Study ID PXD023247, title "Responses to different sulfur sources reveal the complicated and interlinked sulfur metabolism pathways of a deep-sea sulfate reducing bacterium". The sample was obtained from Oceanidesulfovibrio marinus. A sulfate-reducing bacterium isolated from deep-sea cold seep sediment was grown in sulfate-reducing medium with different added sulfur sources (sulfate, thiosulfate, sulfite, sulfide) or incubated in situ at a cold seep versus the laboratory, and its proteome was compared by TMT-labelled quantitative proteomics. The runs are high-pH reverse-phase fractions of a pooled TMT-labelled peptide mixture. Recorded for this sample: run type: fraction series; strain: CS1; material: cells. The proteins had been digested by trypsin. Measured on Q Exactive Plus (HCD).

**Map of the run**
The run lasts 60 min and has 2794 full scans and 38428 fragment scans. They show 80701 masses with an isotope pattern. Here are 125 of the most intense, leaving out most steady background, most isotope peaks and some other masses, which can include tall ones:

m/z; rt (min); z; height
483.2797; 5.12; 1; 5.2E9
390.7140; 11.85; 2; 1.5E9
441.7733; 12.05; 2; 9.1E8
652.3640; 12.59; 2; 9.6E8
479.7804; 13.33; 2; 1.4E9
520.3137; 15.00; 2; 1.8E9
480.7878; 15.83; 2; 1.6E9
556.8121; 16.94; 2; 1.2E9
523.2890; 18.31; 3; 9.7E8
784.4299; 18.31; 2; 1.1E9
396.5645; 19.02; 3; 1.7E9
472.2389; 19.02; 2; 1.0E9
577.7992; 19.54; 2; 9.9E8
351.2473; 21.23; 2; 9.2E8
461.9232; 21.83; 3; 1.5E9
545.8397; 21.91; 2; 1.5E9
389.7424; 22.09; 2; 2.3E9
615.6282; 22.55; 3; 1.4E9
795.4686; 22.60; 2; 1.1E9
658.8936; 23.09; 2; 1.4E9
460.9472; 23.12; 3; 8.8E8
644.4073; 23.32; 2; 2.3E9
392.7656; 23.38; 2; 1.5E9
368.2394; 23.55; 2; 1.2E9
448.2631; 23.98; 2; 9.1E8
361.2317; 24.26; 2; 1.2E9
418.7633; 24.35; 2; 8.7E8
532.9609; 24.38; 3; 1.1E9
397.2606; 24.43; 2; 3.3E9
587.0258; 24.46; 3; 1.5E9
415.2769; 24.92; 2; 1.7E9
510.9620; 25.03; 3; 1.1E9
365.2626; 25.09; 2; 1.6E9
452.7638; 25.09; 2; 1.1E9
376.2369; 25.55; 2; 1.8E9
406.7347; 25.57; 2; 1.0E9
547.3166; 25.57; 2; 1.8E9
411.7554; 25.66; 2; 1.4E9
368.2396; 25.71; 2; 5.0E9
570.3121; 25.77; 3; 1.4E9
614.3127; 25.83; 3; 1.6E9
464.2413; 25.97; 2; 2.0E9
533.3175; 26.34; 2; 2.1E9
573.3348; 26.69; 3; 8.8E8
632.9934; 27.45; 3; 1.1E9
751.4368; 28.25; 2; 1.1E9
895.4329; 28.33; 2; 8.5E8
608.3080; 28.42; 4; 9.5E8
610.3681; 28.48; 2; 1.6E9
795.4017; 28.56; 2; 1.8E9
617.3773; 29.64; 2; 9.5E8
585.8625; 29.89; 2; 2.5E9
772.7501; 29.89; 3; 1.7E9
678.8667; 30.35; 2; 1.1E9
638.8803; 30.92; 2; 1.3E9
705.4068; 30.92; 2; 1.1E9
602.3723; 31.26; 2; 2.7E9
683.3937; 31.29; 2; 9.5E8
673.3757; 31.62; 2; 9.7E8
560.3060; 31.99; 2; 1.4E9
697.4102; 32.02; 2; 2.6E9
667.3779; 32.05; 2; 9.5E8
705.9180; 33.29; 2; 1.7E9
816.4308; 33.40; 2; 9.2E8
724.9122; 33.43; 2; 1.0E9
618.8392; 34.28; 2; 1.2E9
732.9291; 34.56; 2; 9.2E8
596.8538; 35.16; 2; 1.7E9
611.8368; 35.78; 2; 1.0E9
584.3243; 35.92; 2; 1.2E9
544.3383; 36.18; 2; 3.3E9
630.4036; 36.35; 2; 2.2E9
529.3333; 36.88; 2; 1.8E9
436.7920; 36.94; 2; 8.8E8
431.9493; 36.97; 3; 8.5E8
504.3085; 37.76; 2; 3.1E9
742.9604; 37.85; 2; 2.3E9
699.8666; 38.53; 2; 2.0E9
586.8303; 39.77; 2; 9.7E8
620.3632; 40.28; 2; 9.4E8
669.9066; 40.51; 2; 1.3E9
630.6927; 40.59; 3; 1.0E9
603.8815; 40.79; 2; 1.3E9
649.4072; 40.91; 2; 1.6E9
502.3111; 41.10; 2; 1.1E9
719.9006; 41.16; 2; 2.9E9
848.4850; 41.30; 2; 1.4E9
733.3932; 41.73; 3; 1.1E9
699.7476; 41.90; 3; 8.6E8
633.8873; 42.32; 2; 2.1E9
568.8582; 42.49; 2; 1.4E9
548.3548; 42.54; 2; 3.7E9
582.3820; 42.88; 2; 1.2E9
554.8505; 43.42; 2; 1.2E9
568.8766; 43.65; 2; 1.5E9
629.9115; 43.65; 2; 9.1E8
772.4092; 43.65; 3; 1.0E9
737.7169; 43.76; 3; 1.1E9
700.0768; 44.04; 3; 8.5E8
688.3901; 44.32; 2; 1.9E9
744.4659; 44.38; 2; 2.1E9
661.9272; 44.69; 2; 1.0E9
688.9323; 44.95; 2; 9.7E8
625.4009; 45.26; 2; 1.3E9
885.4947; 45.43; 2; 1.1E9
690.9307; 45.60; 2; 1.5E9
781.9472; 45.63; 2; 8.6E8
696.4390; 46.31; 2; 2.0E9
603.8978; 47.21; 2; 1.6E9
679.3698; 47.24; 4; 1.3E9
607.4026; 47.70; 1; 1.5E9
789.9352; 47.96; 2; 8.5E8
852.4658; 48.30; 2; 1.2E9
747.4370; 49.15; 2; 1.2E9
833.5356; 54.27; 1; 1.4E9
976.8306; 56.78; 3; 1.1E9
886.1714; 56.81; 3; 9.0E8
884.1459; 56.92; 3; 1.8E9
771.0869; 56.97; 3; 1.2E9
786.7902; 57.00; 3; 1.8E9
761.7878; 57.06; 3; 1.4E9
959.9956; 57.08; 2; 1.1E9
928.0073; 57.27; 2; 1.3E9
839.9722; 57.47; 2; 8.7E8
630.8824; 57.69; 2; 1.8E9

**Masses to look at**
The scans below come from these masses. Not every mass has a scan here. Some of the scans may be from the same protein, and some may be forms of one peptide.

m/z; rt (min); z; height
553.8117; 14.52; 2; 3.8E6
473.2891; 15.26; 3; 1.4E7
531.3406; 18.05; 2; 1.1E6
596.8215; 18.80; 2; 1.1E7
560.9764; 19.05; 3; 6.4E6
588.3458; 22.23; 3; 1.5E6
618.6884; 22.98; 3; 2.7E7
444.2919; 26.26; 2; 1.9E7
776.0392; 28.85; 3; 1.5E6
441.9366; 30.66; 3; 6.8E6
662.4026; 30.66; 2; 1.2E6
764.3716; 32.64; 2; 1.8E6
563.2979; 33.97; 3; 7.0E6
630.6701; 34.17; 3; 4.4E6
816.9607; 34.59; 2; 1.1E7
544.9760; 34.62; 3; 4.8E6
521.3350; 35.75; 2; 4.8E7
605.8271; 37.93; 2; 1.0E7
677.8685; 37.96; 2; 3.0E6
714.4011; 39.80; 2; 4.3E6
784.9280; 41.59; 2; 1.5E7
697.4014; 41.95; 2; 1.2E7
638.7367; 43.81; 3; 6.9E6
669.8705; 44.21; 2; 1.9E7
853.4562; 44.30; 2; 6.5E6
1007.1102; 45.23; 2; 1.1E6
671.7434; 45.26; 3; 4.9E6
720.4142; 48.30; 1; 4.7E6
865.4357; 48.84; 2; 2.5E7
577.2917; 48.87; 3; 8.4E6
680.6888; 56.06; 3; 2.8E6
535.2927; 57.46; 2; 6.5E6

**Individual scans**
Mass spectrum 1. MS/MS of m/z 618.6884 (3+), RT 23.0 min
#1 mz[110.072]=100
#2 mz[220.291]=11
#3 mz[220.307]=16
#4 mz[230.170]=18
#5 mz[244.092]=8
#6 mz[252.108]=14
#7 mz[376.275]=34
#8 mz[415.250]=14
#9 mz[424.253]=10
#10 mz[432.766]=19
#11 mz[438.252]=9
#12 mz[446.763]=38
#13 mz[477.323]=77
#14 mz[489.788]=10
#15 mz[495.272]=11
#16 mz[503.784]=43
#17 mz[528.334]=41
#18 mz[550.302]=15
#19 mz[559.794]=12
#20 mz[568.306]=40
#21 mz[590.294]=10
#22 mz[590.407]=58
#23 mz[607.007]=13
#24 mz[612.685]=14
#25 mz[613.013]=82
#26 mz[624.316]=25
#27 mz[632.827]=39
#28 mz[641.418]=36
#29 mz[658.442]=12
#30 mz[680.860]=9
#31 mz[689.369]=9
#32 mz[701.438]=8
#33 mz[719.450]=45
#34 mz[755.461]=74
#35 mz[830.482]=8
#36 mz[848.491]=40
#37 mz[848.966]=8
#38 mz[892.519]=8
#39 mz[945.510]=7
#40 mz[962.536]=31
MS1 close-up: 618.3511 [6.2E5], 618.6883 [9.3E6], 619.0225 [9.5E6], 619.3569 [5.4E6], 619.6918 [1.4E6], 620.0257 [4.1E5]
Proposed peptides: {"[+229.1629]-GQIINHNEELTK[+229.1629]": "99%"}
Protein: PAS domain S-box protein (E8L03_00310, A0ABX6ND12)
Assigned peaks: 110.072 [immonium H]; 613.013 [precursor-NH3³⁺]; 477.323 [y(2)]; 755.461 [b(5)]; 590.407 [y(3)]; 719.450 [y(4)]; 503.784 [b(7)²⁺]; 528.334 [b(3)]; 848.491 [y(5)]; 568.306 [b(8)²⁺]; 632.827 [b(9)²⁺]; 446.763 [b(6)²⁺]; 641.418 [b(4)]; 376.275 [y(1)]; 962.536 [y(6)]; 624.316 [b(9)-NH3²⁺]; 230.170 [cleaved tag]; 550.302 [y(7)²⁺]; 252.108 [int(NH)]; 415.250 [b(2)]; 612.685 [precursor-H2O³⁺]; 559.794 [b(8)-NH3²⁺]; 495.272 [b(7)-NH3²⁺]; 438.252 [b(6)-NH3²⁺]; 680.860 [b(10)-NH3²⁺]; 689.369 [b(10)²⁺]; 892.519 [b(6)]; 830.482 [y(5)-H2O]; 244.092 [int(NE)]; 701.438 [y(4)-H2O]; 945.510 [y(6)-NH3]

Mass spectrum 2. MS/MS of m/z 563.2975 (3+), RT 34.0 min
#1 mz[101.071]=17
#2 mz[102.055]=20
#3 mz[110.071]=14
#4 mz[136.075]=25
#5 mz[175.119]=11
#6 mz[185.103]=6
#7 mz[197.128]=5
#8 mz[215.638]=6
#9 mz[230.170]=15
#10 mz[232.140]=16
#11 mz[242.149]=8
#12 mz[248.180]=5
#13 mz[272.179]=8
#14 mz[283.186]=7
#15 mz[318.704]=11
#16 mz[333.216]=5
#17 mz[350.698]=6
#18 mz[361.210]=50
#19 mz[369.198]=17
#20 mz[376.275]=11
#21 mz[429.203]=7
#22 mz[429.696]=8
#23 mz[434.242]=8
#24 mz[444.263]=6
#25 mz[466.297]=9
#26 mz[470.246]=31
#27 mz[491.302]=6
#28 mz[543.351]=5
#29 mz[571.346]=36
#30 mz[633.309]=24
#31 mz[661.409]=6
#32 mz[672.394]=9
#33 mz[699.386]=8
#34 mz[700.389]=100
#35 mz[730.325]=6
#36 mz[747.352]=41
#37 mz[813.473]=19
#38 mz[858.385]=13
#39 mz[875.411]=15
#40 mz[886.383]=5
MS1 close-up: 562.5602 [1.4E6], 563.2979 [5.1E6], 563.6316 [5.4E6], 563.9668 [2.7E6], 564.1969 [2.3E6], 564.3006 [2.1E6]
Proposed peptides: {"[+229.1629]-MPLELQNYTHGR": "99%"}
Protein: PAS domain S-box protein (E8L03_00310, A0ABX6ND12)
Assigned peaks: 700.389 [b(4)]; 361.210 [b(1)]; 747.352 [y(6)]; 571.346 [b(3)]; 470.246 [y(4)]; 136.075 [immonium Y]; 633.309 [y(5)]; 102.055 [immonium E]; 813.473 [b(5)]; 101.071 [immonium Q]; 369.198 [y(3)]; 232.140 [y(2)]; 230.170 [cleaved tag]; 875.411 [y(7)]; 110.071 [immonium H]; 858.385 [y(7)-NH3]; 175.119 [y(1)]; 672.394 [a(4)]; 242.149 [int(LQ)]; 429.696 [y(7)-NH3²⁺]; 429.203 [y(7)-H2O²⁺]; 185.103 [y(3)²⁺]; 730.325 [y(6)-NH3]; 333.216 [a(1)]; 543.351 [a(3)]

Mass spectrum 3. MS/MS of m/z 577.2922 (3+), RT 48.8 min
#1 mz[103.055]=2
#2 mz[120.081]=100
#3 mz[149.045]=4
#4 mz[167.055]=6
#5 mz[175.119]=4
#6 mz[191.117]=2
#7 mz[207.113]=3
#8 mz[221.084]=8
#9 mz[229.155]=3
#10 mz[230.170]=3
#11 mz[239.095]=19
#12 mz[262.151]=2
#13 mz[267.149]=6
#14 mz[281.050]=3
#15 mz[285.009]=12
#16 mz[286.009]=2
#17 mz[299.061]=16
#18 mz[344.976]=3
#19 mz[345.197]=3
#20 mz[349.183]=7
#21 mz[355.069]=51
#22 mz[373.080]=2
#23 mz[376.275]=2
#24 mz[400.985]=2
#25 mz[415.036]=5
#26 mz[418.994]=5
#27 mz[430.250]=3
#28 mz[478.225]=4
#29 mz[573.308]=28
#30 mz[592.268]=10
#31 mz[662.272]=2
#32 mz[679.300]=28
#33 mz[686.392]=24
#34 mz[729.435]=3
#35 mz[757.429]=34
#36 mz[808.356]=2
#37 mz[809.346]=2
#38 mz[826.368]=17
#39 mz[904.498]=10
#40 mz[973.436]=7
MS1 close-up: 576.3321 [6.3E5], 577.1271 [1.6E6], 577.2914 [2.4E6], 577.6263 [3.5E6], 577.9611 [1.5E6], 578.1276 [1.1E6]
Proposed peptides: {"[+229.1629]-DLDLAFFSNESSR": "99%"}
Protein: Acyl-CoA synthetase (E8L03_16655, A0ABX6NL35)
Assigned peaks: 120.081 [immonium F]; 757.429 [b(5)]; 679.300 [y(6)]; 573.308 [b(3)]; 686.392 [b(4)]; 826.368 [y(7)]; 592.268 [y(5)]; 904.498 [b(6)]; 349.183 [y(3)]; 973.436 [y(8)]; 478.225 [y(4)]; 175.119 [y(1)]; 230.170 [cleaved tag]; 345.197 [b(1)]; 729.435 [a(5)]; 662.272 [y(6)-NH3]; 809.346 [y(7)-NH3]; 262.151 [y(2)]; 808.356 [y(7)-H2O]

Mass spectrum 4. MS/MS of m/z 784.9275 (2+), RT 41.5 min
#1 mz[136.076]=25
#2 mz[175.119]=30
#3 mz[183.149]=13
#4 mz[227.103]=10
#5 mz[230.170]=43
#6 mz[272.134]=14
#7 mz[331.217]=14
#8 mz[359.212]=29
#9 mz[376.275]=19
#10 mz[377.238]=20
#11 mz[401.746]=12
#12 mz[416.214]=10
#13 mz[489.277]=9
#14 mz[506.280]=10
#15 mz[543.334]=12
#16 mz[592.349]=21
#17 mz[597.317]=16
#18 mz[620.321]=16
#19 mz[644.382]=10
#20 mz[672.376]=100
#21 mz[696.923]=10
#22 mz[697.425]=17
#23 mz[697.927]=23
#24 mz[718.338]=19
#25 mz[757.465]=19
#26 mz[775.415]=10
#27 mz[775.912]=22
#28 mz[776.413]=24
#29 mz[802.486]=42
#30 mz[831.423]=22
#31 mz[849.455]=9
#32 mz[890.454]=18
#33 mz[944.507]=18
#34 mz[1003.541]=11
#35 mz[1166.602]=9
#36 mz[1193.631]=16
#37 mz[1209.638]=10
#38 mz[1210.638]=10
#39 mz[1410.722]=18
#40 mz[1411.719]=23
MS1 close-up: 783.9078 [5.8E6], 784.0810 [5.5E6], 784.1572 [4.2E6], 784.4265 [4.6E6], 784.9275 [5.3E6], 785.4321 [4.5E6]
Proposed peptides: {"[+229.1629]-EFNVGNLYLNR isolated at M+1": "99%"}
Protein: L-glutamate gamma-semialdehyde dehydrogenase (pruA, A0A6P1ZER8)
Assigned peaks: 230.170 [cleaved tag]; 175.119 [y(1)]; 359.212 [b(1)]; 136.076 [immonium Y]; 776.413 [b(5)]; 775.912 [precursor-NH3²⁺]; 890.454 [b(6)]; 620.321 [b(3)]; 272.134 [y(2)-NH3]; 331.217 [a(1)]; 1003.541 [b(7)]; 1210.638 [y(10) M+1]; 1209.638 [y(10)]; 775.415 [precursor-H2O²⁺]; 506.280 [b(2)]; 1166.602 [b(8)]; 849.455 [y(7)]

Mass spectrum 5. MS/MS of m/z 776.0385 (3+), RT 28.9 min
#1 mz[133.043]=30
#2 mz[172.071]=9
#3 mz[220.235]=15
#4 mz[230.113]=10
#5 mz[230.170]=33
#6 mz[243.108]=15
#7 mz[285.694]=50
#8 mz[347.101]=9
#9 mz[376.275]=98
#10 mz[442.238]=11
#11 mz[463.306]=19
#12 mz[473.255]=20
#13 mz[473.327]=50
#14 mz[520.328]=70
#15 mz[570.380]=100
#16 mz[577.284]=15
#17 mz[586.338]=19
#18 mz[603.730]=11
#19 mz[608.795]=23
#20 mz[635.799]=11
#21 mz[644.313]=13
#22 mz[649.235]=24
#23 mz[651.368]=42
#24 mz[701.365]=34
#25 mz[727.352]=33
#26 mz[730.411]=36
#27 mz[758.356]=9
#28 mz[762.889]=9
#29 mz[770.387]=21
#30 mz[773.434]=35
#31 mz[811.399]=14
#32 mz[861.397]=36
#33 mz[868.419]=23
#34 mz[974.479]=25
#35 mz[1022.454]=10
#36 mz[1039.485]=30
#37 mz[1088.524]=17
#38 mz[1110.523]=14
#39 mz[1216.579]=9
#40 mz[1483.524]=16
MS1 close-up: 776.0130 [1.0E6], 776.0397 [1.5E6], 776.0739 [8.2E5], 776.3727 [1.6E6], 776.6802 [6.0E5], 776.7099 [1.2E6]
Proposed peptides: {"[+229.1629]-GADIDC[+57.0215]LNQAGNGC[+57.0215]MGSK[+229.1629]": "99%"}
Protein: Dystroglycan-type cadherin-like domain-containing protein (E8L03_03300, A0ABX6NBN9)
Assigned peaks: 376.275 [y(1)]; 520.328 [y(3)]; 651.368 [y(4)]; 861.397 [b(6)]; 701.365 [b(5)]; 230.170 [cleaved tag]; 1039.485 [y(8)]; 133.043 [immonium C(cam)]; 974.479 [b(7)]; 868.419 [y(6)]; 473.255 [b(3)]; 586.338 [b(4)]; 463.306 [y(2)]; 1088.524 [b(8)]; 243.108 [int(NQ)]; 1110.523 [y(9)]; 811.399 [y(5)]; 1022.454 [y(8)-NH3]; 172.071 [int(GN)]; 1216.579 [b(9)]

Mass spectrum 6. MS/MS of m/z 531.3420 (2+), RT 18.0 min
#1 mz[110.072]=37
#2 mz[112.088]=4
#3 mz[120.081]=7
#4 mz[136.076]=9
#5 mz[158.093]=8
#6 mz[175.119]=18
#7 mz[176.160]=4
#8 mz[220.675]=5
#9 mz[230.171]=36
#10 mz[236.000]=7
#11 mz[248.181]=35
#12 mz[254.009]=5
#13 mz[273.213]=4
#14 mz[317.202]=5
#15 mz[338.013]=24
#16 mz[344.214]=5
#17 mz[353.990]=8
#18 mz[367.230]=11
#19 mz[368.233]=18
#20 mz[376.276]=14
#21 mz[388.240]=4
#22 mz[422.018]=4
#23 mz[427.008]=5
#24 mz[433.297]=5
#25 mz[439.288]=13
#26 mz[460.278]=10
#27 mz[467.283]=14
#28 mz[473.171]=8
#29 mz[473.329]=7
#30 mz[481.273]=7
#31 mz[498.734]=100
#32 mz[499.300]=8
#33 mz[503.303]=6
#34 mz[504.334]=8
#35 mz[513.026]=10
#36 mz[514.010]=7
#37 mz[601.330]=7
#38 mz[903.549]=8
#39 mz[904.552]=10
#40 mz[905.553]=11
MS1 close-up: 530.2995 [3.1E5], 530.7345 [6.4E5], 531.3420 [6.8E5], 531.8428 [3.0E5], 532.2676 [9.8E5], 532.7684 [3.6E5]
Proposed peptides: {"[+229.1629]-SAGIAGK[+229.1629]": "90%"}
Protein: L-glutamate gamma-semialdehyde dehydrogenase (pruA, A0A6P1ZER8)
Assigned peaks: 230.171 [cleaved tag]; 376.276 [y(1)]; 504.334 [y(3)]; 433.297 [y(2)]; 317.202 [b(1)]; 388.240 [b(2)]

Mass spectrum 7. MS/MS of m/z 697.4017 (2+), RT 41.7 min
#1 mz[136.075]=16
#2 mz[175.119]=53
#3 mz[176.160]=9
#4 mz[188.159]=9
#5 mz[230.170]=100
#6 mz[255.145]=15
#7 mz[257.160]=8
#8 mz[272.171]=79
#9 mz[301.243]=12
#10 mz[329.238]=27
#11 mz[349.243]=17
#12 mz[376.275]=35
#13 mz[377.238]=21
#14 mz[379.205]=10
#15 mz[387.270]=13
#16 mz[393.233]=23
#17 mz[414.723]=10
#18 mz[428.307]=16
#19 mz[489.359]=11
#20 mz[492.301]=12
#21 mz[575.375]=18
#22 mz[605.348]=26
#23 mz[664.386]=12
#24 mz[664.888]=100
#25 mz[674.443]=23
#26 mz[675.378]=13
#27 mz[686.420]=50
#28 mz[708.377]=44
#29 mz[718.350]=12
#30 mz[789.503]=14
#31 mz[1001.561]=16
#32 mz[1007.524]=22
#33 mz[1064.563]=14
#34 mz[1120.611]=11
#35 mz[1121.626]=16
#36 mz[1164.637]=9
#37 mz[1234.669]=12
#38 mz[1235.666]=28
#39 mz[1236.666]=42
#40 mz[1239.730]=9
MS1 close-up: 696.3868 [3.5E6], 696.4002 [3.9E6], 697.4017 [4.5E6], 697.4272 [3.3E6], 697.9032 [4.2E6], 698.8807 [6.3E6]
Proposed peptides: {"[+229.1629]-YVTDLGEIVR": "99%"}
Protein: Dystroglycan-type cadherin-like domain-containing protein (E8L03_03300, A0ABX6NBN9)
Assigned peaks: 230.170 [cleaved tag]; 175.119 [y(1)]; 686.420 [y(6)]; 708.377 [b(4)]; 393.233 [b(1)]; 1007.524 [b(7)]; 1001.561 [y(9)]; 136.075 [immonium Y]; 387.270 [y(3)]; 492.301 [b(2)]; 1120.611 [b(8)]; 257.160 [y(2)-NH3]

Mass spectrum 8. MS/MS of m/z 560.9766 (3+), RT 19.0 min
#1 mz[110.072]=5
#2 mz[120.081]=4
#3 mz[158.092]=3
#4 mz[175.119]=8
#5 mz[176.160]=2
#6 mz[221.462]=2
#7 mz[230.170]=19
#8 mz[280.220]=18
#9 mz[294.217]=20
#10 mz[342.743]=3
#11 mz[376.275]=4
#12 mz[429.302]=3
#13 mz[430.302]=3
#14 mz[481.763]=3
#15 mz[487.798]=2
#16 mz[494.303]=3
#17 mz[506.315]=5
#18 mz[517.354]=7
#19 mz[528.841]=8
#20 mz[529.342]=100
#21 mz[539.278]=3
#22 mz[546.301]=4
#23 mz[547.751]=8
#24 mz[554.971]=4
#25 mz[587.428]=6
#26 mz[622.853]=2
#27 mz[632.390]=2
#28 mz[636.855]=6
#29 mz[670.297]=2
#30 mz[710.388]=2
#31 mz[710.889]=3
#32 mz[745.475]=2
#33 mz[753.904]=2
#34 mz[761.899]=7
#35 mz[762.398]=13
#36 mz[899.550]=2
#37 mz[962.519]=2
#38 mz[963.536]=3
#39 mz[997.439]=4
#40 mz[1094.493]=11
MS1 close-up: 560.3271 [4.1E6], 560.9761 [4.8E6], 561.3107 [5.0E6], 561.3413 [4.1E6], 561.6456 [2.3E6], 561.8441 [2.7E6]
Proposed peptides: {"[+229.1629]-K[+229.1629]PPTETC[+57.0215]FSR": "99%"}
Protein: peptidoglycan lytic exotransglycosylase (E8L03_19950, A0ABX6NLD6)
Assigned peaks: 294.217 [b(1)²⁺]; 230.170 [cleaved tag]; 1094.493 [y(9)]; 175.119 [y(1)]; 547.751 [y(9)²⁺]; 587.428 [b(1)]; 636.855 [b(7)²⁺]; 506.315 [b(5)²⁺]; 120.081 [immonium F]; 554.971 [precursor-H2O³⁺]; 997.439 [y(8)]; 342.743 [b(2)²⁺]; 710.889 [b(8)²⁺ M+1]; 158.092 [y(1)-NH3]; 670.297 [y(5)]; 710.388 [b(8)²⁺]; 753.904 [b(9)²⁺]

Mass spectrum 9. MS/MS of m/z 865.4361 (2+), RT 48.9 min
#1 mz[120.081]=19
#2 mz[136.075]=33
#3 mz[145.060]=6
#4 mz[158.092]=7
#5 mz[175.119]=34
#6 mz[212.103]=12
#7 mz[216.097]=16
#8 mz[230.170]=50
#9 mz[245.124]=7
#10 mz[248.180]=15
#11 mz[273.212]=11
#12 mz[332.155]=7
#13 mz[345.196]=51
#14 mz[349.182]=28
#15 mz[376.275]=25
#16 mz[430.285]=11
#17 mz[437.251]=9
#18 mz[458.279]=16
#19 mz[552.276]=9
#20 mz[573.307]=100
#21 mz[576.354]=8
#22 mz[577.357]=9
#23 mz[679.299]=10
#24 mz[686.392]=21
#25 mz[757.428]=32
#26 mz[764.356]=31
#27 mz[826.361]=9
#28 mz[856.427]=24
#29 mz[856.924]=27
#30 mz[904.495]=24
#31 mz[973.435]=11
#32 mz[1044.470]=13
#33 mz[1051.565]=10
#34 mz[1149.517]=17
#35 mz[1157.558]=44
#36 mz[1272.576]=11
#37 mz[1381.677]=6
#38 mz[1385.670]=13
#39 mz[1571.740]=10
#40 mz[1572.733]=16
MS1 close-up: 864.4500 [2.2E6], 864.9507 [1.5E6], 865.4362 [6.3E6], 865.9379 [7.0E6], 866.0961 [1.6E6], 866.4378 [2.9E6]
The same neutral mass as scan 3, at another charge and at about the same time. Shared peaks include scan 3's b(4), b(5), b(6), y(1), y(3), y(6), y(7) and y(8).
Proposed peptides: {"[+229.1629]-DLDLAFFSNESSR": "99%"}
Protein: Acyl-CoA synthetase (E8L03_16655, A0ABX6NL35)
Assigned peaks: 573.307 [b(3)]; 345.196 [b(1)]; 230.170 [cleaved tag]; 1157.558 [y(10)]; 175.119 [y(1)]; 757.428 [b(5)]; 349.182 [y(3)]; 856.924 [precursor-NH3²⁺]; 904.495 [b(6)]; 856.427 [precursor-H2O²⁺]; 686.392 [b(4)]; 120.081 [immonium F]; 458.279 [b(2)]; 1385.670 [y(12)]; 1044.470 [y(9)]; 973.435 [y(8)]; 430.285 [a(2)]; 1272.576 [y(11)]; 1051.565 [b(7)]; 679.299 [y(6)]; 826.361 [y(7)]; 245.124 [y(2)-NH3]; 332.155 [y(3)-NH3]; 158.092 [y(1)-NH3]; 1381.677 [b(10)]

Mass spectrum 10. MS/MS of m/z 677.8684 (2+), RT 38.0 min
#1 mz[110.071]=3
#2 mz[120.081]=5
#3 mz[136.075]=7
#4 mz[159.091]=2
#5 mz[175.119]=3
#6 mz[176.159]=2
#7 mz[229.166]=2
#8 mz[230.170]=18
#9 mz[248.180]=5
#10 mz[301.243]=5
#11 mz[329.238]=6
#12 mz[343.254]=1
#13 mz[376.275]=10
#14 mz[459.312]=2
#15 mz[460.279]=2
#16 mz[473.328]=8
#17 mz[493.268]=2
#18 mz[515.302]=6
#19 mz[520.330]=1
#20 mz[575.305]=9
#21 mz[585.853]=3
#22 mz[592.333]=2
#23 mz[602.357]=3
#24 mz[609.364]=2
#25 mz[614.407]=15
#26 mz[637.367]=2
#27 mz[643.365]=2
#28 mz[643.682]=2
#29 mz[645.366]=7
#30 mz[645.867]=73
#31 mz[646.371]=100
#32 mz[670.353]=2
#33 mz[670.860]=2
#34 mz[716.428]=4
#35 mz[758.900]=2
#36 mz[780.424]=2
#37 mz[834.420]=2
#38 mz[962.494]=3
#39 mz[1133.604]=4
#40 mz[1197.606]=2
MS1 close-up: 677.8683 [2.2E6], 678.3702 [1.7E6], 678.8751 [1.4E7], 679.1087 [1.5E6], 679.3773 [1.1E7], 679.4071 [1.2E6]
Proposed peptides: {"[+229.1629]-VMDWAM[+15.9949]K[+229.1629]": "90%"}
Protein: L-glutamate gamma-semialdehyde dehydrogenase (pruA, A0A6P1ZER8)
Assigned peaks: 646.371 [precursor-CH4SO²⁺ M+1]; 645.867 [precursor-CH4SO²⁺]; 230.170 [cleaved tag]; 376.275 [y(1)]; 575.305 [b(3)]; 329.238 [b(1)]; 301.243 [a(1)]; 716.428 [y(4)-CH4SO]; 962.494 [y(6)-CH4SO]; 460.279 [b(2)]; 780.424 [y(4)]; 459.312 [y(2)-CH4SO]; 159.091 [immonium W]

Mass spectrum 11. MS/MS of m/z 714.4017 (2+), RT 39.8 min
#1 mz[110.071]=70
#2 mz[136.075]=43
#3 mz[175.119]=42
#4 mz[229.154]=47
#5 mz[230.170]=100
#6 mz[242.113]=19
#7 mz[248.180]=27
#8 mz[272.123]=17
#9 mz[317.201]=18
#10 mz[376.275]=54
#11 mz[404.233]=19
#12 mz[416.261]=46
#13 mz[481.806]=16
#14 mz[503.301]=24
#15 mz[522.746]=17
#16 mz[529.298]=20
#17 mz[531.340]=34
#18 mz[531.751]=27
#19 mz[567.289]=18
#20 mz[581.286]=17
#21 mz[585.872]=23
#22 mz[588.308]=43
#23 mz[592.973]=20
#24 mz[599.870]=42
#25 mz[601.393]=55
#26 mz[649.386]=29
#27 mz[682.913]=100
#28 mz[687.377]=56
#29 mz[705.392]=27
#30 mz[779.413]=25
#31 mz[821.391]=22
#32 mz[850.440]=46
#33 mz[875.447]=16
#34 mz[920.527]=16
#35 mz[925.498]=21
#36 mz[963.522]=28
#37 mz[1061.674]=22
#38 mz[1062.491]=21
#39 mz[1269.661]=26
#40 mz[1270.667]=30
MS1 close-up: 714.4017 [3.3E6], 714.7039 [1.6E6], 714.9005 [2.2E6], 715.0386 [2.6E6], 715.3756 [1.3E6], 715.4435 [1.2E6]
Proposed peptides: {"[+229.1629]-SSVFESWK[+229.1629]": "95%"}
Protein: Acyl-CoA synthetase (E8L03_16655, A0ABX6NL35)
Assigned peaks: 230.170 [cleaved tag]; 376.275 [y(1)]; 649.386 [y(3)]; 705.392 [precursor-H2O²⁺]; 779.413 [b(5)]; 503.301 [b(3)]; 925.498 [y(5)]; 404.233 [b(2)]; 317.201 [b(1)]

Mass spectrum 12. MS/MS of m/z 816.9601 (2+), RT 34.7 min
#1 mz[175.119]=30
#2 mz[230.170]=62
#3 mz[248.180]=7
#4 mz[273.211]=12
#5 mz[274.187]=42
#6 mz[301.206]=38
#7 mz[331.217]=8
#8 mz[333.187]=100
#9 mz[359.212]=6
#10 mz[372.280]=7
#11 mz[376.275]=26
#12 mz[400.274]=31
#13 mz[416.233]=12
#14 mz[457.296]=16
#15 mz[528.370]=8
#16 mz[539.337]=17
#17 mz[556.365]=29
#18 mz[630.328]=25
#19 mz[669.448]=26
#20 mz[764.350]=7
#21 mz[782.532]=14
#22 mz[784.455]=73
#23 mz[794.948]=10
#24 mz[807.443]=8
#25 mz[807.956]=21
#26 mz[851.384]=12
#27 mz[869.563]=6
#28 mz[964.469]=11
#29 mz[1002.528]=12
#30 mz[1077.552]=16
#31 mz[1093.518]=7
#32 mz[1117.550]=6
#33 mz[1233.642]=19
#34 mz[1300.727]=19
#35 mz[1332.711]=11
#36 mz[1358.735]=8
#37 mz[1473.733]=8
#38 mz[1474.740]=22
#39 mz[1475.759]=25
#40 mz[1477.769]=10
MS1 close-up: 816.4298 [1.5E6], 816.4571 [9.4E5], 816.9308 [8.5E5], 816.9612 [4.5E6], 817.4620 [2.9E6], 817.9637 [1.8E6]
Proposed peptides: {"[+229.1629]-AVGVILSGTGTDGTR": "99%"}
Protein: PAS domain S-box protein (E8L03_00310, A0ABX6ND12)
Assigned peaks: 333.187 [y(3)]; 230.170 [cleaved tag]; 301.206 [b(1)]; 400.274 [b(2)]; 175.119 [y(1)]; 556.365 [b(4)]; 669.448 [b(5)]; 807.956 [precursor-H2O²⁺]; 1233.642 [y(13)]; 1300.727 [b(12)]; 457.296 [b(3)]; 1077.552 [y(11)]; 782.532 [b(6)]; 273.211 [a(1)]; 851.384 [y(9)]; 964.469 [y(10)]; 1332.711 [y(14)]; 528.370 [a(4)]; 372.280 [a(2)]; 764.350 [y(8)]; 869.563 [b(7)]

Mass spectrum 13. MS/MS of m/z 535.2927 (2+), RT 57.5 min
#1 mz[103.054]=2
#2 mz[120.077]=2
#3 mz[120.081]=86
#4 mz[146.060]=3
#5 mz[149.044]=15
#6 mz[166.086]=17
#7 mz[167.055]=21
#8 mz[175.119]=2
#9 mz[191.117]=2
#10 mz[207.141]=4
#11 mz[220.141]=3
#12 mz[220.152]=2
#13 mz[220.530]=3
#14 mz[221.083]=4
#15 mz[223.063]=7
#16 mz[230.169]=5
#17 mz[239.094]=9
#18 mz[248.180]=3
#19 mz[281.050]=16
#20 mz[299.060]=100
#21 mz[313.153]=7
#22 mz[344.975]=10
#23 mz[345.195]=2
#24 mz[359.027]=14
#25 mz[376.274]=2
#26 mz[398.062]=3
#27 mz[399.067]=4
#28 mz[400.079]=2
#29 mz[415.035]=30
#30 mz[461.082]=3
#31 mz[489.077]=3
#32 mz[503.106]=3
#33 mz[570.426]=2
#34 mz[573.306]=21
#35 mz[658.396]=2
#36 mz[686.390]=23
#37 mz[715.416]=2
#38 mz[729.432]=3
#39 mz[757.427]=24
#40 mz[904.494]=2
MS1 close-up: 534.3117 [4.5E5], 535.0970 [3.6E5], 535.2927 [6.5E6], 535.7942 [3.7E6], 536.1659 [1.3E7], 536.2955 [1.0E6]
Relative to scan 3, the neutral mass is about 660.28 Da lighter. Shared peaks include that scan's b(1), b(3), b(4), b(5) and b(6). Moved by the same mass: that scan's y(7) to 166.086 (y(1) here), y(8) to 313.153 (y(2) here).
Proposed peptides: {"[+229.1629]-DLDLAFF": "95%"}
Protein: Acyl-CoA synthetase (E8L03_16655, A0ABX6NL35)
Assigned peaks: 120.081 [immonium F]; 757.427 [b(5)]; 686.390 [b(4)]; 573.306 [b(3)]; 166.086 [y(1)]; 313.153 [y(2)]; 230.169 [cleaved tag]; 729.432 [a(5)]; 658.396 [a(4)]; 345.195 [b(1)]; 904.494 [b(6)]

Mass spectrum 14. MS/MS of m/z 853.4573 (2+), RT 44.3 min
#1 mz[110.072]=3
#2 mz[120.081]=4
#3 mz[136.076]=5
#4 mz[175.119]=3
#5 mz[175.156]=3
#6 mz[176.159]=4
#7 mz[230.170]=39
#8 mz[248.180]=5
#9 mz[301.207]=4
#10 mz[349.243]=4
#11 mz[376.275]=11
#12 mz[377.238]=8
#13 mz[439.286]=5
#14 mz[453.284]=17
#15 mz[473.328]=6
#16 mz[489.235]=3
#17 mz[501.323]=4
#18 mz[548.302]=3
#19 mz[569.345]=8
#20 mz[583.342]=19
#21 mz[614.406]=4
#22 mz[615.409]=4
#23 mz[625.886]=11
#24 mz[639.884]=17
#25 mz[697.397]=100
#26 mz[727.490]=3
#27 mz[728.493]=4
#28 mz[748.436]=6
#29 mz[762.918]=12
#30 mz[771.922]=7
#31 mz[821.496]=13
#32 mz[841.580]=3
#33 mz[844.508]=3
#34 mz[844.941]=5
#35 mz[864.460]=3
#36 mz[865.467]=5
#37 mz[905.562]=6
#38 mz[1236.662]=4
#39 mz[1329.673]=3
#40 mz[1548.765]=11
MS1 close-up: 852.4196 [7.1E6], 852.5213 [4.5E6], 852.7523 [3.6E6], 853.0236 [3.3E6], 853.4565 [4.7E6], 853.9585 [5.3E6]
Proposed peptides: {"[+229.1629]-FGNK[+229.1629]PYIDMY": "99%"}
Protein: Dystroglycan-type cadherin-like domain-containing protein (E8L03_03300, A0ABX6NBN9)
Assigned peaks: 697.397 [b(8)²⁺]; 230.170 [cleaved tag]; 583.342 [b(6)²⁺]; 639.884 [b(7)²⁺]; 762.918 [b(9)²⁺]; 377.238 [b(1)]; 905.562 [b(4)]; 844.941 [precursor-NH3²⁺]; 136.076 [immonium Y]; 349.243 [a(1)]; 120.081 [immonium F]; 548.302 [b(3)]; 1329.673 [y(9)]; 489.235 [int(PYID)]

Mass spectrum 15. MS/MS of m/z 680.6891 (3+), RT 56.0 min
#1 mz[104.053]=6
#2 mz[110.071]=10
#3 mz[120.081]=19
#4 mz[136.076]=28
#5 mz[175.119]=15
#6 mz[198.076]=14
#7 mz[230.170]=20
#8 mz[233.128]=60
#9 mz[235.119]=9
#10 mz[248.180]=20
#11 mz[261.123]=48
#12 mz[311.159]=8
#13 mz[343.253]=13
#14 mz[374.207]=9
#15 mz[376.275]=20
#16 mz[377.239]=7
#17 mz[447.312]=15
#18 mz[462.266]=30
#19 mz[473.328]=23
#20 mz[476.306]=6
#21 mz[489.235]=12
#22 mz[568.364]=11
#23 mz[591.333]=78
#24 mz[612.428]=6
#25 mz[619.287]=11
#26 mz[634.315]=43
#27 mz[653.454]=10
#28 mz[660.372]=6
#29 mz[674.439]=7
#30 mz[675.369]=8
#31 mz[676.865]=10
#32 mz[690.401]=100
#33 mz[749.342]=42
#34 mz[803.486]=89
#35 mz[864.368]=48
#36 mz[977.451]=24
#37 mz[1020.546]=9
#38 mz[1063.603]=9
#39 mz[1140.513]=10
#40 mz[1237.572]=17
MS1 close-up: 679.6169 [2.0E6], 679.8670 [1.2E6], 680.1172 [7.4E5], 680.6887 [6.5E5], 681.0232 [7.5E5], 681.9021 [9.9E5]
Proposed peptides: {"[+229.1629]-FVDVLPYLDN[+0.9840]GDSLSR": "99%"}
Protein: L-glutamate gamma-semialdehyde dehydrogenase (pruA, A0A6P1ZER8)
Assigned peaks: 690.401 [b(4)]; 803.486 [b(5)]; 591.333 [b(3)]; 233.128 [int(PY-CO)]; 864.368 [y(8)]; 261.123 [int(PY)]; 634.315 [y(6)]; 749.342 [y(7)]; 462.266 [y(4)]; 136.076 [immonium Y]; 977.451 [y(9)]; 230.170 [cleaved tag]; 120.081 [immonium F]; 1237.572 [y(11)]; 175.119 [y(1)]; 489.235 [int(PYLD)]; 619.287 [y(11)²⁺]; 1140.513 [y(10)]; 1063.603 [b(7)]; 374.207 [int(LPY)]; 377.239 [b(1)]; 476.306 [b(2)]

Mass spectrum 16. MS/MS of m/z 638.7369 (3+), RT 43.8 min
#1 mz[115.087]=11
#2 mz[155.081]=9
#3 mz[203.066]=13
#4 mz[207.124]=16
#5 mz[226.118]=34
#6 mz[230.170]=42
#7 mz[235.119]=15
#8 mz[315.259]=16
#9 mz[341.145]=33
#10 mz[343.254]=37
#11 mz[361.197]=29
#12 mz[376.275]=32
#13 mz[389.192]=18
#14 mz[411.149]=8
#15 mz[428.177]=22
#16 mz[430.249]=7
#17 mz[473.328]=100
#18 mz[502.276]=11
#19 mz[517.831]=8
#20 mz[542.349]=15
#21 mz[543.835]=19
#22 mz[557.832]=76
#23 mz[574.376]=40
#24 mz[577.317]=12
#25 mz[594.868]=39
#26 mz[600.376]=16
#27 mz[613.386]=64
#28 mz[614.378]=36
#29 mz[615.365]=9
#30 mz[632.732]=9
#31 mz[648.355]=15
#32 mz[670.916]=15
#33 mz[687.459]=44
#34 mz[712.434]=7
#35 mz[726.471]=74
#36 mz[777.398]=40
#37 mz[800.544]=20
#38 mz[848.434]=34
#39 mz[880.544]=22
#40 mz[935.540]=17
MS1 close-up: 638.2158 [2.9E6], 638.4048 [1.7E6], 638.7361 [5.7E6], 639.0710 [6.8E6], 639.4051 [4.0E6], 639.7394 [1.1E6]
Proposed peptides: {"[+229.1629]-LGAAAIPGPHLLTPK[+229.1629]": "99%"}
Protein: Acyl-CoA synthetase (E8L03_16655, A0ABX6NL35)
Assigned peaks: 473.328 [y(2)]; 557.832 [b(10)²⁺]; 726.471 [b(6)]; 613.386 [b(5)]; 687.459 [y(4)]; 230.170 [cleaved tag]; 574.376 [y(3)]; 594.868 [y(9)²⁺]; 343.254 [b(1)]; 614.378 [b(11)²⁺]; 376.275 [y(1)]; 880.544 [b(8)]; 800.544 [y(5)]; 389.192 [int(PGPH)]; 315.259 [a(1)]; 207.124 [int(PH-CO)]; 235.119 [int(PH)]; 670.916 [b(12)²⁺]; 542.349 [b(4)]; 502.276 [int(PGPHL)]; 155.081 [int(PG)]; 615.365 [int(PGPHLL)]; 632.732 [precursor-H2O³⁺]; 517.831 [y(7)²⁺]; 712.434 [b(13)-H2O²⁺]

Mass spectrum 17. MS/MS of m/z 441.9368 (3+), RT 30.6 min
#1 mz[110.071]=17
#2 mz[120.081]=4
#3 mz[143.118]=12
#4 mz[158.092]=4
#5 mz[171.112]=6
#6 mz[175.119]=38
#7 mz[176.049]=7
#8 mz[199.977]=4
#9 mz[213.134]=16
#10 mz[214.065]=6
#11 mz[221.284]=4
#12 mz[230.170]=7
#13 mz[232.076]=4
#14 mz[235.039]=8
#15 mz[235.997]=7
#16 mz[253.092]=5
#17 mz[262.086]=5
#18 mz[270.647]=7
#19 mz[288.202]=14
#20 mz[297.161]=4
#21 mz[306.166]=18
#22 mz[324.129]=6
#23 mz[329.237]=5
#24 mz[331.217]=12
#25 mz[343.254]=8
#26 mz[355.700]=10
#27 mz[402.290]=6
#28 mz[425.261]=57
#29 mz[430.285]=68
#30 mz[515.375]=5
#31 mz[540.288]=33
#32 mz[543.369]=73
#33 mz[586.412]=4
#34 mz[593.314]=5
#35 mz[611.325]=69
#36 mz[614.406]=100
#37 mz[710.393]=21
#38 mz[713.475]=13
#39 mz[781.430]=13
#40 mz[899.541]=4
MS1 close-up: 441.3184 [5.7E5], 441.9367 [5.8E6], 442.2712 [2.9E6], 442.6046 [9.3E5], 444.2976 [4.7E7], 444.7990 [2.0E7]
Proposed peptides: {"[+229.1629]-TVLAVADHIR": "99%"}
Protein: Peptidoglycan-binding protein (E8L03_08185, A0ABX6NGM5)
Assigned peaks: 614.406 [b(4)]; 543.369 [b(3)]; 611.325 [y(5)]; 430.285 [b(2)]; 425.261 [y(3)]; 175.119 [y(1)]; 540.288 [y(4)]; 710.393 [y(6)]; 306.166 [y(5)²⁺]; 110.071 [immonium H]; 213.134 [y(3)²⁺]; 288.202 [y(2)]; 713.475 [b(5)]; 781.430 [y(7)]; 331.217 [b(1)]; 143.118 [int(AV-CO)]; 355.700 [y(6)²⁺]; 230.170 [cleaved tag]; 270.647 [y(4)²⁺]; 402.290 [a(2)]; 324.129 [int(ADH)]; 171.112 [int(AV)]; 253.092 [int(DH)]; 515.375 [a(3)]; 593.314 [y(5)-H2O]; 297.161 [y(5)-H2O²⁺]; 158.092 [y(1)-NH3]; 586.412 [a(4)]; 899.541 [b(7)]

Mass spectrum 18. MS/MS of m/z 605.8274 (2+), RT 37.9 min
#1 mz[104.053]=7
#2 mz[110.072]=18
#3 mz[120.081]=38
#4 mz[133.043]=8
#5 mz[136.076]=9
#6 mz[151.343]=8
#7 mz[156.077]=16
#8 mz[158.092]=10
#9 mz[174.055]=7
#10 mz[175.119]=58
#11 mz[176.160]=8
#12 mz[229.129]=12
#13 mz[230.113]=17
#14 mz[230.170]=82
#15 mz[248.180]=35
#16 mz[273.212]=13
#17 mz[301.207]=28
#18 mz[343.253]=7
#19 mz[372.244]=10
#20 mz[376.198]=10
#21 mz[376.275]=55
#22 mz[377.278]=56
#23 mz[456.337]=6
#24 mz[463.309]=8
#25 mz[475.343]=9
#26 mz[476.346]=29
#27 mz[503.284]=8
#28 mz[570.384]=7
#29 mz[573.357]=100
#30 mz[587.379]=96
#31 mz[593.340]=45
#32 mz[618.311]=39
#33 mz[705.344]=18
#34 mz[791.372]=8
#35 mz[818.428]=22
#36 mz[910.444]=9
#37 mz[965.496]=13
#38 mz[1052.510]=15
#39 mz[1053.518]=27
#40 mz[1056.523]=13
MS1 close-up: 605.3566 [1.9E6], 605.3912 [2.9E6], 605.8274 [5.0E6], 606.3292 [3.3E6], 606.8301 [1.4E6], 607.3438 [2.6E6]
Proposed peptides: {"[+229.1629]-AAMDSLFAR": "99%"}
Protein: Peptidoglycan-binding protein (E8L03_08185, A0ABX6NGM5)
Assigned peaks: 230.170 [cleaved tag]; 175.119 [y(1)]; 593.340 [y(5)]; 618.311 [b(4)]; 120.081 [immonium F]; 301.207 [b(1)]; 818.428 [b(6)]; 705.344 [b(5)]; 273.212 [a(1)]; 965.496 [b(7)]; 229.129 [y(2)-NH3]; 158.092 [y(1)-NH3]; 376.198 [y(3)-NH3]; 372.244 [b(2)]; 910.444 [y(8)]; 503.284 [b(3)]; 104.053 [immonium M]

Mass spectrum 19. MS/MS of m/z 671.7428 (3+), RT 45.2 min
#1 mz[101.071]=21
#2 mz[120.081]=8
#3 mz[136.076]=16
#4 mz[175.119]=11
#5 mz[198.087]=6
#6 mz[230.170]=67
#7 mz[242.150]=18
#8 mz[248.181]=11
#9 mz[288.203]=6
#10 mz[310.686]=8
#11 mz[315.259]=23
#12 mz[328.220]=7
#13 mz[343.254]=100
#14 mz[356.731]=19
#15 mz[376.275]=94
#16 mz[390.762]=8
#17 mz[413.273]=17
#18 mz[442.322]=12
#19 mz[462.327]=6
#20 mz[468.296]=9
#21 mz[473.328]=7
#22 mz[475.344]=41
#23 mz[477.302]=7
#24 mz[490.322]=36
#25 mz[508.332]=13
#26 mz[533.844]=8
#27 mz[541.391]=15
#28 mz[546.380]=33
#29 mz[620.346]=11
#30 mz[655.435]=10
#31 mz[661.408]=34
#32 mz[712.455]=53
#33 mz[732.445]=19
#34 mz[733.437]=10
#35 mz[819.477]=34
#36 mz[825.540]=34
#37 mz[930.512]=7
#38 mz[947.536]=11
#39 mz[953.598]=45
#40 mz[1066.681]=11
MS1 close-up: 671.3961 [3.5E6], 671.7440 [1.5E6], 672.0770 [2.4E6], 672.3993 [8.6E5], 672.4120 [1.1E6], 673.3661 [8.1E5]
Proposed peptides: {"[+229.1629]-IVVNGLQIQSADAVK[+229.1629]": "99%"}
Protein: Dystroglycan-type cadherin-like domain-containing protein (E8L03_03300, A0ABX6NBN9)
Assigned peaks: 343.254 [b(1)]; 376.275 [y(1)]; 230.170 [cleaved tag]; 712.455 [b(5)]; 953.598 [b(7)]; 475.344 [y(2)]; 819.477 [y(6)]; 661.408 [y(4)]; 825.540 [b(6)]; 546.380 [y(3)]; 315.259 [a(1)]; 101.071 [immonium Q]; 732.445 [y(5)]; 242.150 [int(LQ)]; 541.391 [b(3)]; 442.322 [b(2)]; 1066.681 [b(8)]; 947.536 [y(7)]; 655.435 [b(4)]; 930.512 [y(7)-NH3]

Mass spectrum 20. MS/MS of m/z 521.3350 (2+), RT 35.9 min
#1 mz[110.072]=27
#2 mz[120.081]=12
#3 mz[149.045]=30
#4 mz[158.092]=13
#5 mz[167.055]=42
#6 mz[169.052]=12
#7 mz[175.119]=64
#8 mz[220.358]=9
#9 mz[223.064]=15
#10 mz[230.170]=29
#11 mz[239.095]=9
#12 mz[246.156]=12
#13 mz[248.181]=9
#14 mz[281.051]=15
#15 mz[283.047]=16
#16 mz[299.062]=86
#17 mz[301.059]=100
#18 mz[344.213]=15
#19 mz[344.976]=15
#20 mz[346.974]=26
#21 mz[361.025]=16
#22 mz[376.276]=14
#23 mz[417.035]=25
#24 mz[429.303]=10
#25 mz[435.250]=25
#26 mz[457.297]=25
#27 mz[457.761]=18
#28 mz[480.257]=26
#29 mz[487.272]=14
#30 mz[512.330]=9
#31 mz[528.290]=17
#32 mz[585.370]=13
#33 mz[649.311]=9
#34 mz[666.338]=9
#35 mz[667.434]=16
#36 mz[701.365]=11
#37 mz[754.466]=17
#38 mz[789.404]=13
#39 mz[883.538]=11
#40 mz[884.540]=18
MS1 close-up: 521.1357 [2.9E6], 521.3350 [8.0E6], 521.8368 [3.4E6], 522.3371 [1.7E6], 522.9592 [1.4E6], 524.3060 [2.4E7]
Proposed peptides: {"[+229.1629]-NLPISIR": "95%"}
Protein: L-glutamate gamma-semialdehyde dehydrogenase (pruA, A0A6P1ZER8)
Assigned peaks: 175.119 [y(1)]; 230.170 [cleaved tag]; 457.297 [b(2)]; 754.466 [b(5)]; 667.434 [b(4)]; 344.213 [b(1)]; 585.370 [y(5)]; 158.092 [y(1)-NH3]; 429.303 [a(2)]; 512.330 [precursor-H2O²⁺]

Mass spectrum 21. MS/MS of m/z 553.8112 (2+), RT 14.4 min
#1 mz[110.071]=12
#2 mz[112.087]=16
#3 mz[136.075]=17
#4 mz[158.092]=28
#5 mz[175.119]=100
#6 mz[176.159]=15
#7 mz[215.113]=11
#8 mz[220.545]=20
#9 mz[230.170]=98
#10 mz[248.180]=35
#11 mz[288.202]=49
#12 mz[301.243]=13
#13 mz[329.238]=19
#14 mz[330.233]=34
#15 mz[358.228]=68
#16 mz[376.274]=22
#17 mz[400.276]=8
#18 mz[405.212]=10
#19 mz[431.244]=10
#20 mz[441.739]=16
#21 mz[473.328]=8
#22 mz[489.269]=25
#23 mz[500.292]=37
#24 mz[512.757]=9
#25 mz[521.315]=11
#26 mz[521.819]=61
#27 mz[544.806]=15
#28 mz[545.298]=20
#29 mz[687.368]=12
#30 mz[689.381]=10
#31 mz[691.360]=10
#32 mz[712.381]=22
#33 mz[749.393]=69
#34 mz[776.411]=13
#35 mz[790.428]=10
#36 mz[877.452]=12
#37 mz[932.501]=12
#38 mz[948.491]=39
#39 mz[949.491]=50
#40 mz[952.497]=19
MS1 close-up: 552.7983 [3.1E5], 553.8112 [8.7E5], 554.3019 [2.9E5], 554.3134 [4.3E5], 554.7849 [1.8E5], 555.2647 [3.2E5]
Proposed peptides: {"[+229.1629]-QPYASVGR": "85%", "none of these": "15%"}
Protein: peptidoglycan lytic exotransglycosylase (E8L03_19950, A0ABX6NLD6)
Assigned peaks: 175.119 [y(1)]; 230.170 [cleaved tag]; 749.393 [y(7)]; 358.228 [b(1)]; 330.233 [a(1)]; 158.092 [y(1)-NH3]; 545.298 [precursor-NH3²⁺]; 136.075 [immonium Y]; 112.087 [immonium R-NH3]; 544.806 [precursor-H2O²⁺]; 776.411 [b(5)]; 932.501 [b(7)]; 215.113 [y(2)-NH3]; 689.381 [b(4)]

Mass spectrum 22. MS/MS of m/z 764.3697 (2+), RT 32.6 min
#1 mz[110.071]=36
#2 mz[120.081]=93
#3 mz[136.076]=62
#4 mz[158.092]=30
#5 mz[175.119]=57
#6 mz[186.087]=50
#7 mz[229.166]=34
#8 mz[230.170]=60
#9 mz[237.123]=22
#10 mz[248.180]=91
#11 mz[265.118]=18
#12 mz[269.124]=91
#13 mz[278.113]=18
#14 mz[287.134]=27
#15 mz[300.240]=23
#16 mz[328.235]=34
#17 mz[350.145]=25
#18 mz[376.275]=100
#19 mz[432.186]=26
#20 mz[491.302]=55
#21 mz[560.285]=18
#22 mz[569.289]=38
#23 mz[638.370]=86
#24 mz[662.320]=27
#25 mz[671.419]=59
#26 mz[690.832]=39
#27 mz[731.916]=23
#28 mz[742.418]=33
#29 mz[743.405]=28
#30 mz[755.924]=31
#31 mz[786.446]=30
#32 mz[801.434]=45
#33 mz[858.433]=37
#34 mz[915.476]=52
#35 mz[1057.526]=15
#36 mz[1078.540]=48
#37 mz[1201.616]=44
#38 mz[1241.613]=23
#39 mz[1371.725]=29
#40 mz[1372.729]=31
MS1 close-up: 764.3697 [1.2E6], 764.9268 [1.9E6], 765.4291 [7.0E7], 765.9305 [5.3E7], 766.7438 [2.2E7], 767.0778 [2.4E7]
Proposed peptides: {"NATYYNYFDK[+229.1629]": "99%"}
Protein: Dystroglycan-type cadherin-like domain-containing protein (E8L03_03300, A0ABX6NBN9)
Assigned peaks: 376.275 [y(1)]; 120.081 [immonium F]; 269.124 [b(3)-H2O]; 638.370 [y(3)]; 136.076 [immonium Y]; 230.170 [cleaved tag]; 491.302 [y(2)]; 915.476 [y(5)]; 186.087 [b(2)]; 1078.540 [y(6)]; 801.434 [y(4)]; 158.092 [a(2)]; 287.134 [b(3)]; 432.186 [b(4)-H2O]; 1241.613 [y(7)]; 237.123 [int(TY-CO)]; 278.113 [int(YN)]; 265.118 [int(TY)]

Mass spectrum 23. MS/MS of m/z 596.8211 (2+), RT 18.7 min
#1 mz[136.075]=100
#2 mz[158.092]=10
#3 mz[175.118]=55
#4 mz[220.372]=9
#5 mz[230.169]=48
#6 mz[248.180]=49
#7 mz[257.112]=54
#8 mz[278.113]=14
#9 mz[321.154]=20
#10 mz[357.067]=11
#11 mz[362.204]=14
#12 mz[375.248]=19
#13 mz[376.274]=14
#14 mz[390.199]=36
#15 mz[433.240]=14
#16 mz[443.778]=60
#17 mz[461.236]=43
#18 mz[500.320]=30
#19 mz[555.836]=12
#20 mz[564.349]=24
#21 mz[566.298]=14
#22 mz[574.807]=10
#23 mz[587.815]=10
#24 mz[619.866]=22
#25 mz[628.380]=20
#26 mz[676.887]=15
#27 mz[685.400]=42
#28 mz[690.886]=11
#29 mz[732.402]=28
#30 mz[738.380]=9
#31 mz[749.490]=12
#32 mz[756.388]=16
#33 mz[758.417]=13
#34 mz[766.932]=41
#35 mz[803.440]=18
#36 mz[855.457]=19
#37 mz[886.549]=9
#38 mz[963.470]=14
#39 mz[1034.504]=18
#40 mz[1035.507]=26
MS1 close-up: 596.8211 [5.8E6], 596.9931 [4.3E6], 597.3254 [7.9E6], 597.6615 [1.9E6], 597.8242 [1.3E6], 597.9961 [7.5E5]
Proposed peptides: {"[+229.1629]-C[+57.0215]APPTVYR": "99%"}
Protein: Acyl-CoA synthetase (E8L03_16655, A0ABX6NL35)
Assigned peaks: 136.075 [immonium Y]; 175.118 [y(1)]; 230.169 [cleaved tag]; 461.236 [b(2)]; 390.199 [b(1)]; 732.402 [y(6)]; 321.154 [y(2)-NH3]; 855.457 [b(6)]; 803.440 [y(7)]; 756.388 [b(5)]; 362.204 [a(1)]; 433.240 [a(2)]; 587.815 [precursor-H2O²⁺]; 158.092 [y(1)-NH3]; 738.380 [b(5)-H2O]

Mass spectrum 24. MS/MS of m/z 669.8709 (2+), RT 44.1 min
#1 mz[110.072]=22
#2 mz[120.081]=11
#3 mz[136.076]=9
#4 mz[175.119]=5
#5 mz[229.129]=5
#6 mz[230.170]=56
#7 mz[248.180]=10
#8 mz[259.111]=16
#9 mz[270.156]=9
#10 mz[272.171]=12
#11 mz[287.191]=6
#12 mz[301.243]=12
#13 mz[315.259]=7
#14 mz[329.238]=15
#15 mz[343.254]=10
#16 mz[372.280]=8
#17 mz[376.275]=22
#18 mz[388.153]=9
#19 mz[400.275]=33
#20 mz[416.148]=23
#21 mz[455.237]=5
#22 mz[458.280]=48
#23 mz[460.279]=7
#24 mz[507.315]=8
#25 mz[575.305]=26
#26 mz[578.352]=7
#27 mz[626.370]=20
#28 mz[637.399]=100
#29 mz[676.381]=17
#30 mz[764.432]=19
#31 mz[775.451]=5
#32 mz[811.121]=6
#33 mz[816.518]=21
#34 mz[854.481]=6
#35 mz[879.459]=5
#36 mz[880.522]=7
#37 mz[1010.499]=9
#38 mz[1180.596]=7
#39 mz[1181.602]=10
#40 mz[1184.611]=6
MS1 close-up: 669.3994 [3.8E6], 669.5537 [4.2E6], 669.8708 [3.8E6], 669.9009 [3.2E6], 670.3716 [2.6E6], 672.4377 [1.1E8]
Relative to scan 10, this peptide measures about 15.99 Da lighter. Shared peaks include that scan's b(1), b(2), b(3) and y(1). Moved by the same mass: scan 10's y(4) to 764.432.
Proposed peptides: {"[+229.1629]-VMDWAMK[+229.1629]": "99%"}
Protein: L-glutamate gamma-semialdehyde dehydrogenase (pruA, A0A6P1ZER8)
Assigned peaks: 230.170 [cleaved tag]; 575.305 [b(3)]; 376.275 [y(1)]; 764.432 [y(4)]; 329.238 [b(1)]; 301.243 [a(1)]; 1010.499 [y(6)]; 507.315 [y(2)]; 460.279 [b(2)]; 578.352 [y(3)]; 879.459 [y(5)]

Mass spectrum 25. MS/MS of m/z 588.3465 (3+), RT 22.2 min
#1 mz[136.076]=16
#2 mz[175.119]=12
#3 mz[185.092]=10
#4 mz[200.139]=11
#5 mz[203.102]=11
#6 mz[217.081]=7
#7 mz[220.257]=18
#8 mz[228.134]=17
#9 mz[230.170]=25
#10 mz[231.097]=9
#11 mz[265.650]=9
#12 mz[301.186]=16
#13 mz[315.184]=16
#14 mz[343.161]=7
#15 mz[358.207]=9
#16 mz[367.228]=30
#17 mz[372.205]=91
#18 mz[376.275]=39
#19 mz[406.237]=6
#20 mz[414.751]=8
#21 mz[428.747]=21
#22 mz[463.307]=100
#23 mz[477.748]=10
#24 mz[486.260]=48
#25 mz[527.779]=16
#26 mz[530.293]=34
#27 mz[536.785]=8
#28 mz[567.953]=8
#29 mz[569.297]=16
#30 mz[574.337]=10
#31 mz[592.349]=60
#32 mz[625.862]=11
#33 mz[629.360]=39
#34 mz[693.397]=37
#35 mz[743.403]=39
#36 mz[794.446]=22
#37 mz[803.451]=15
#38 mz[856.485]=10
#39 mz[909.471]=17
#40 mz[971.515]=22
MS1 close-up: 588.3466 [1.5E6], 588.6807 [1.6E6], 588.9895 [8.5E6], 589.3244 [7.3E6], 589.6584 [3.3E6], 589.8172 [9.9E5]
Proposed peptides: {"[+229.1629]-GESYQVK[+229.1629]PQIR": "40%", "none of these": "60%"}
Protein: PAS domain S-box protein (E8L03_00310, A0ABX6ND12), if the peptide is right
Assigned peaks: 230.170 [cleaved tag]; 136.076 [immonium Y]; 175.119 [y(1)]; 625.862 [b(7)²⁺]
Likely interfering peptide: [+229.1629]-HYVNLDTTESK[+229.1629] (3+, m/z 588.99): 376.275 [y(1)]; 463.307 [y(2)]; 530.293 [b(2)]; 592.349 [y(3)]; 629.360 [b(3)]; 693.397 [y(4)]; 743.403 [b(4)]; 794.446 [y(5)]; 856.485 [b(5)]; 909.471 [y(6)]; 971.515 [b(6)]

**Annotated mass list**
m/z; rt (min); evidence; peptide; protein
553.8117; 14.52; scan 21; [+229.1629]-QPYASVGR; peptidoglycan lytic exotransglycosylase (A0ABX6NLD6)
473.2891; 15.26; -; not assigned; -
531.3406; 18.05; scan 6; [+229.1629]-SAGIAGK[+229.1629]; pruA
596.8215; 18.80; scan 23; [+229.1629]-C[+57.0215]APPTVYR; Acyl-CoA synthetase (A0ABX6NL35)
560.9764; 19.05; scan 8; [+229.1629]-K[+229.1629]PPTETC[+57.0215]FSR; peptidoglycan lytic exotransglycosylase (A0ABX6NLD6)
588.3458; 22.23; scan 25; [+229.1629]-GESYQVK[+229.1629]PQIR (only a guess); PAS domain S-box protein (A0ABX6ND12), if the peptide is right
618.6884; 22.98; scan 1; [+229.1629]-GQIINHNEELTK[+229.1629]; PAS domain S-box protein (A0ABX6ND12)
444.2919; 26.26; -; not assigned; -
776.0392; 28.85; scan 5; [+229.1629]-GADIDC[+57.0215]LNQAGNGC[+57.0215]MGSK[+229.1629]; Dystroglycan-type cadherin-like domain-containing protein (A0ABX6NBN9)
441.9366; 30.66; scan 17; [+229.1629]-TVLAVADHIR; Peptidoglycan-binding protein (A0ABX6NGM5)
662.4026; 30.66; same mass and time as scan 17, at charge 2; [+229.1629]-TVLAVADHIR; Peptidoglycan-binding protein (A0ABX6NGM5)
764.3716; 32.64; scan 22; NATYYNYFDK[+229.1629]; Dystroglycan-type cadherin-like domain-containing protein (A0ABX6NBN9)
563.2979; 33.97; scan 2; [+229.1629]-MPLELQNYTHGR; PAS domain S-box protein (A0ABX6ND12)
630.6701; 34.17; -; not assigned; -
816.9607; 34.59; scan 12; [+229.1629]-AVGVILSGTGTDGTR; PAS domain S-box protein (A0ABX6ND12)
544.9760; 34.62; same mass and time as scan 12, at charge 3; [+229.1629]-AVGVILSGTGTDGTR; PAS domain S-box protein (A0ABX6ND12)
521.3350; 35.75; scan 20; [+229.1629]-NLPISIR; pruA
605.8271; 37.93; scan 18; [+229.1629]-AAMDSLFAR; Peptidoglycan-binding protein (A0ABX6NGM5)
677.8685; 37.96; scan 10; [+229.1629]-VMDWAM[+15.9949]K[+229.1629]; pruA
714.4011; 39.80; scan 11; [+229.1629]-SSVFESWK[+229.1629]; Acyl-CoA synthetase (A0ABX6NL35)
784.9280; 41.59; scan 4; [+229.1629]-EFNVGNLYLNR isolated at M+1; pruA
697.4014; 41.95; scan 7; [+229.1629]-YVTDLGEIVR; Dystroglycan-type cadherin-like domain-containing protein (A0ABX6NBN9)
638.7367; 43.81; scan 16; [+229.1629]-LGAAAIPGPHLLTPK[+229.1629]; Acyl-CoA synthetase (A0ABX6NL35)
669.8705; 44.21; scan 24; [+229.1629]-VMDWAMK[+229.1629]; pruA
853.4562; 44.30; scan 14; [+229.1629]-FGNK[+229.1629]PYIDMY; Dystroglycan-type cadherin-like domain-containing protein (A0ABX6NBN9)
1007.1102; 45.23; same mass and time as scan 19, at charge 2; [+229.1629]-IVVNGLQIQSADAVK[+229.1629]; Dystroglycan-type cadherin-like domain-containing protein (A0ABX6NBN9)
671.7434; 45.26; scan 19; [+229.1629]-IVVNGLQIQSADAVK[+229.1629]; Dystroglycan-type cadherin-like domain-containing protein (A0ABX6NBN9)
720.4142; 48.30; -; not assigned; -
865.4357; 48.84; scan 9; [+229.1629]-DLDLAFFSNESSR; Acyl-CoA synthetase (A0ABX6NL35)
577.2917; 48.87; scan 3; [+229.1629]-DLDLAFFSNESSR; Acyl-CoA synthetase (A0ABX6NL35)
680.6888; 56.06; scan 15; [+229.1629]-FVDVLPYLDN[+0.9840]GDSLSR; pruA
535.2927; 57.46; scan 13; [+229.1629]-DLDLAFF; Acyl-CoA synthetase (A0ABX6NL35)

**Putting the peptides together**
- Scans 1, 2 and 12: 3 peptides of PAS domain S-box protein (E8L03_00310, A0ABX6ND12). These scans cover residues 143-157, 201-212 and 857-868 of its 984 residues. Scan 25 may belong here too.
- Scans 3, 9, 11, 13, 16 and 23: 5 peptides of Acyl-CoA synthetase (E8L03_16655, A0ABX6NL35). These scans cover residues 58-70, 106-120, 293-300 and 327-334 of its 553 residues.
- Scans 4, 6, 10, 15, 20 and 24: 5 peptides of L-glutamate gamma-semialdehyde dehydrogenase (pruA, A0A6P1ZER8). These scans cover residues 38-44, 55-70, 93-99, 297-303 and 934-944 of its 1002 residues.
- Scans 5, 7, 14, 19 and 22: 5 peptides of Dystroglycan-type cadherin-like domain-containing protein (E8L03_03300, A0ABX6NBN9). These scans cover residues 66-75, 112-121, 281-290, 401-415 and 2588-2605 of its 2637 residues.
- Scans 8 and 21: 2 peptides of peptidoglycan lytic exotransglycosylase (E8L03_19950, A0ABX6NLD6). These scans cover residues 76-85 and 223-230 of its 374 residues.
- Scans 17 and 18: 2 peptides of Peptidoglycan-binding protein (E8L03_08185, A0ABX6NGM5). These scans cover residues 55-63 and 362-371 of its 377 residues.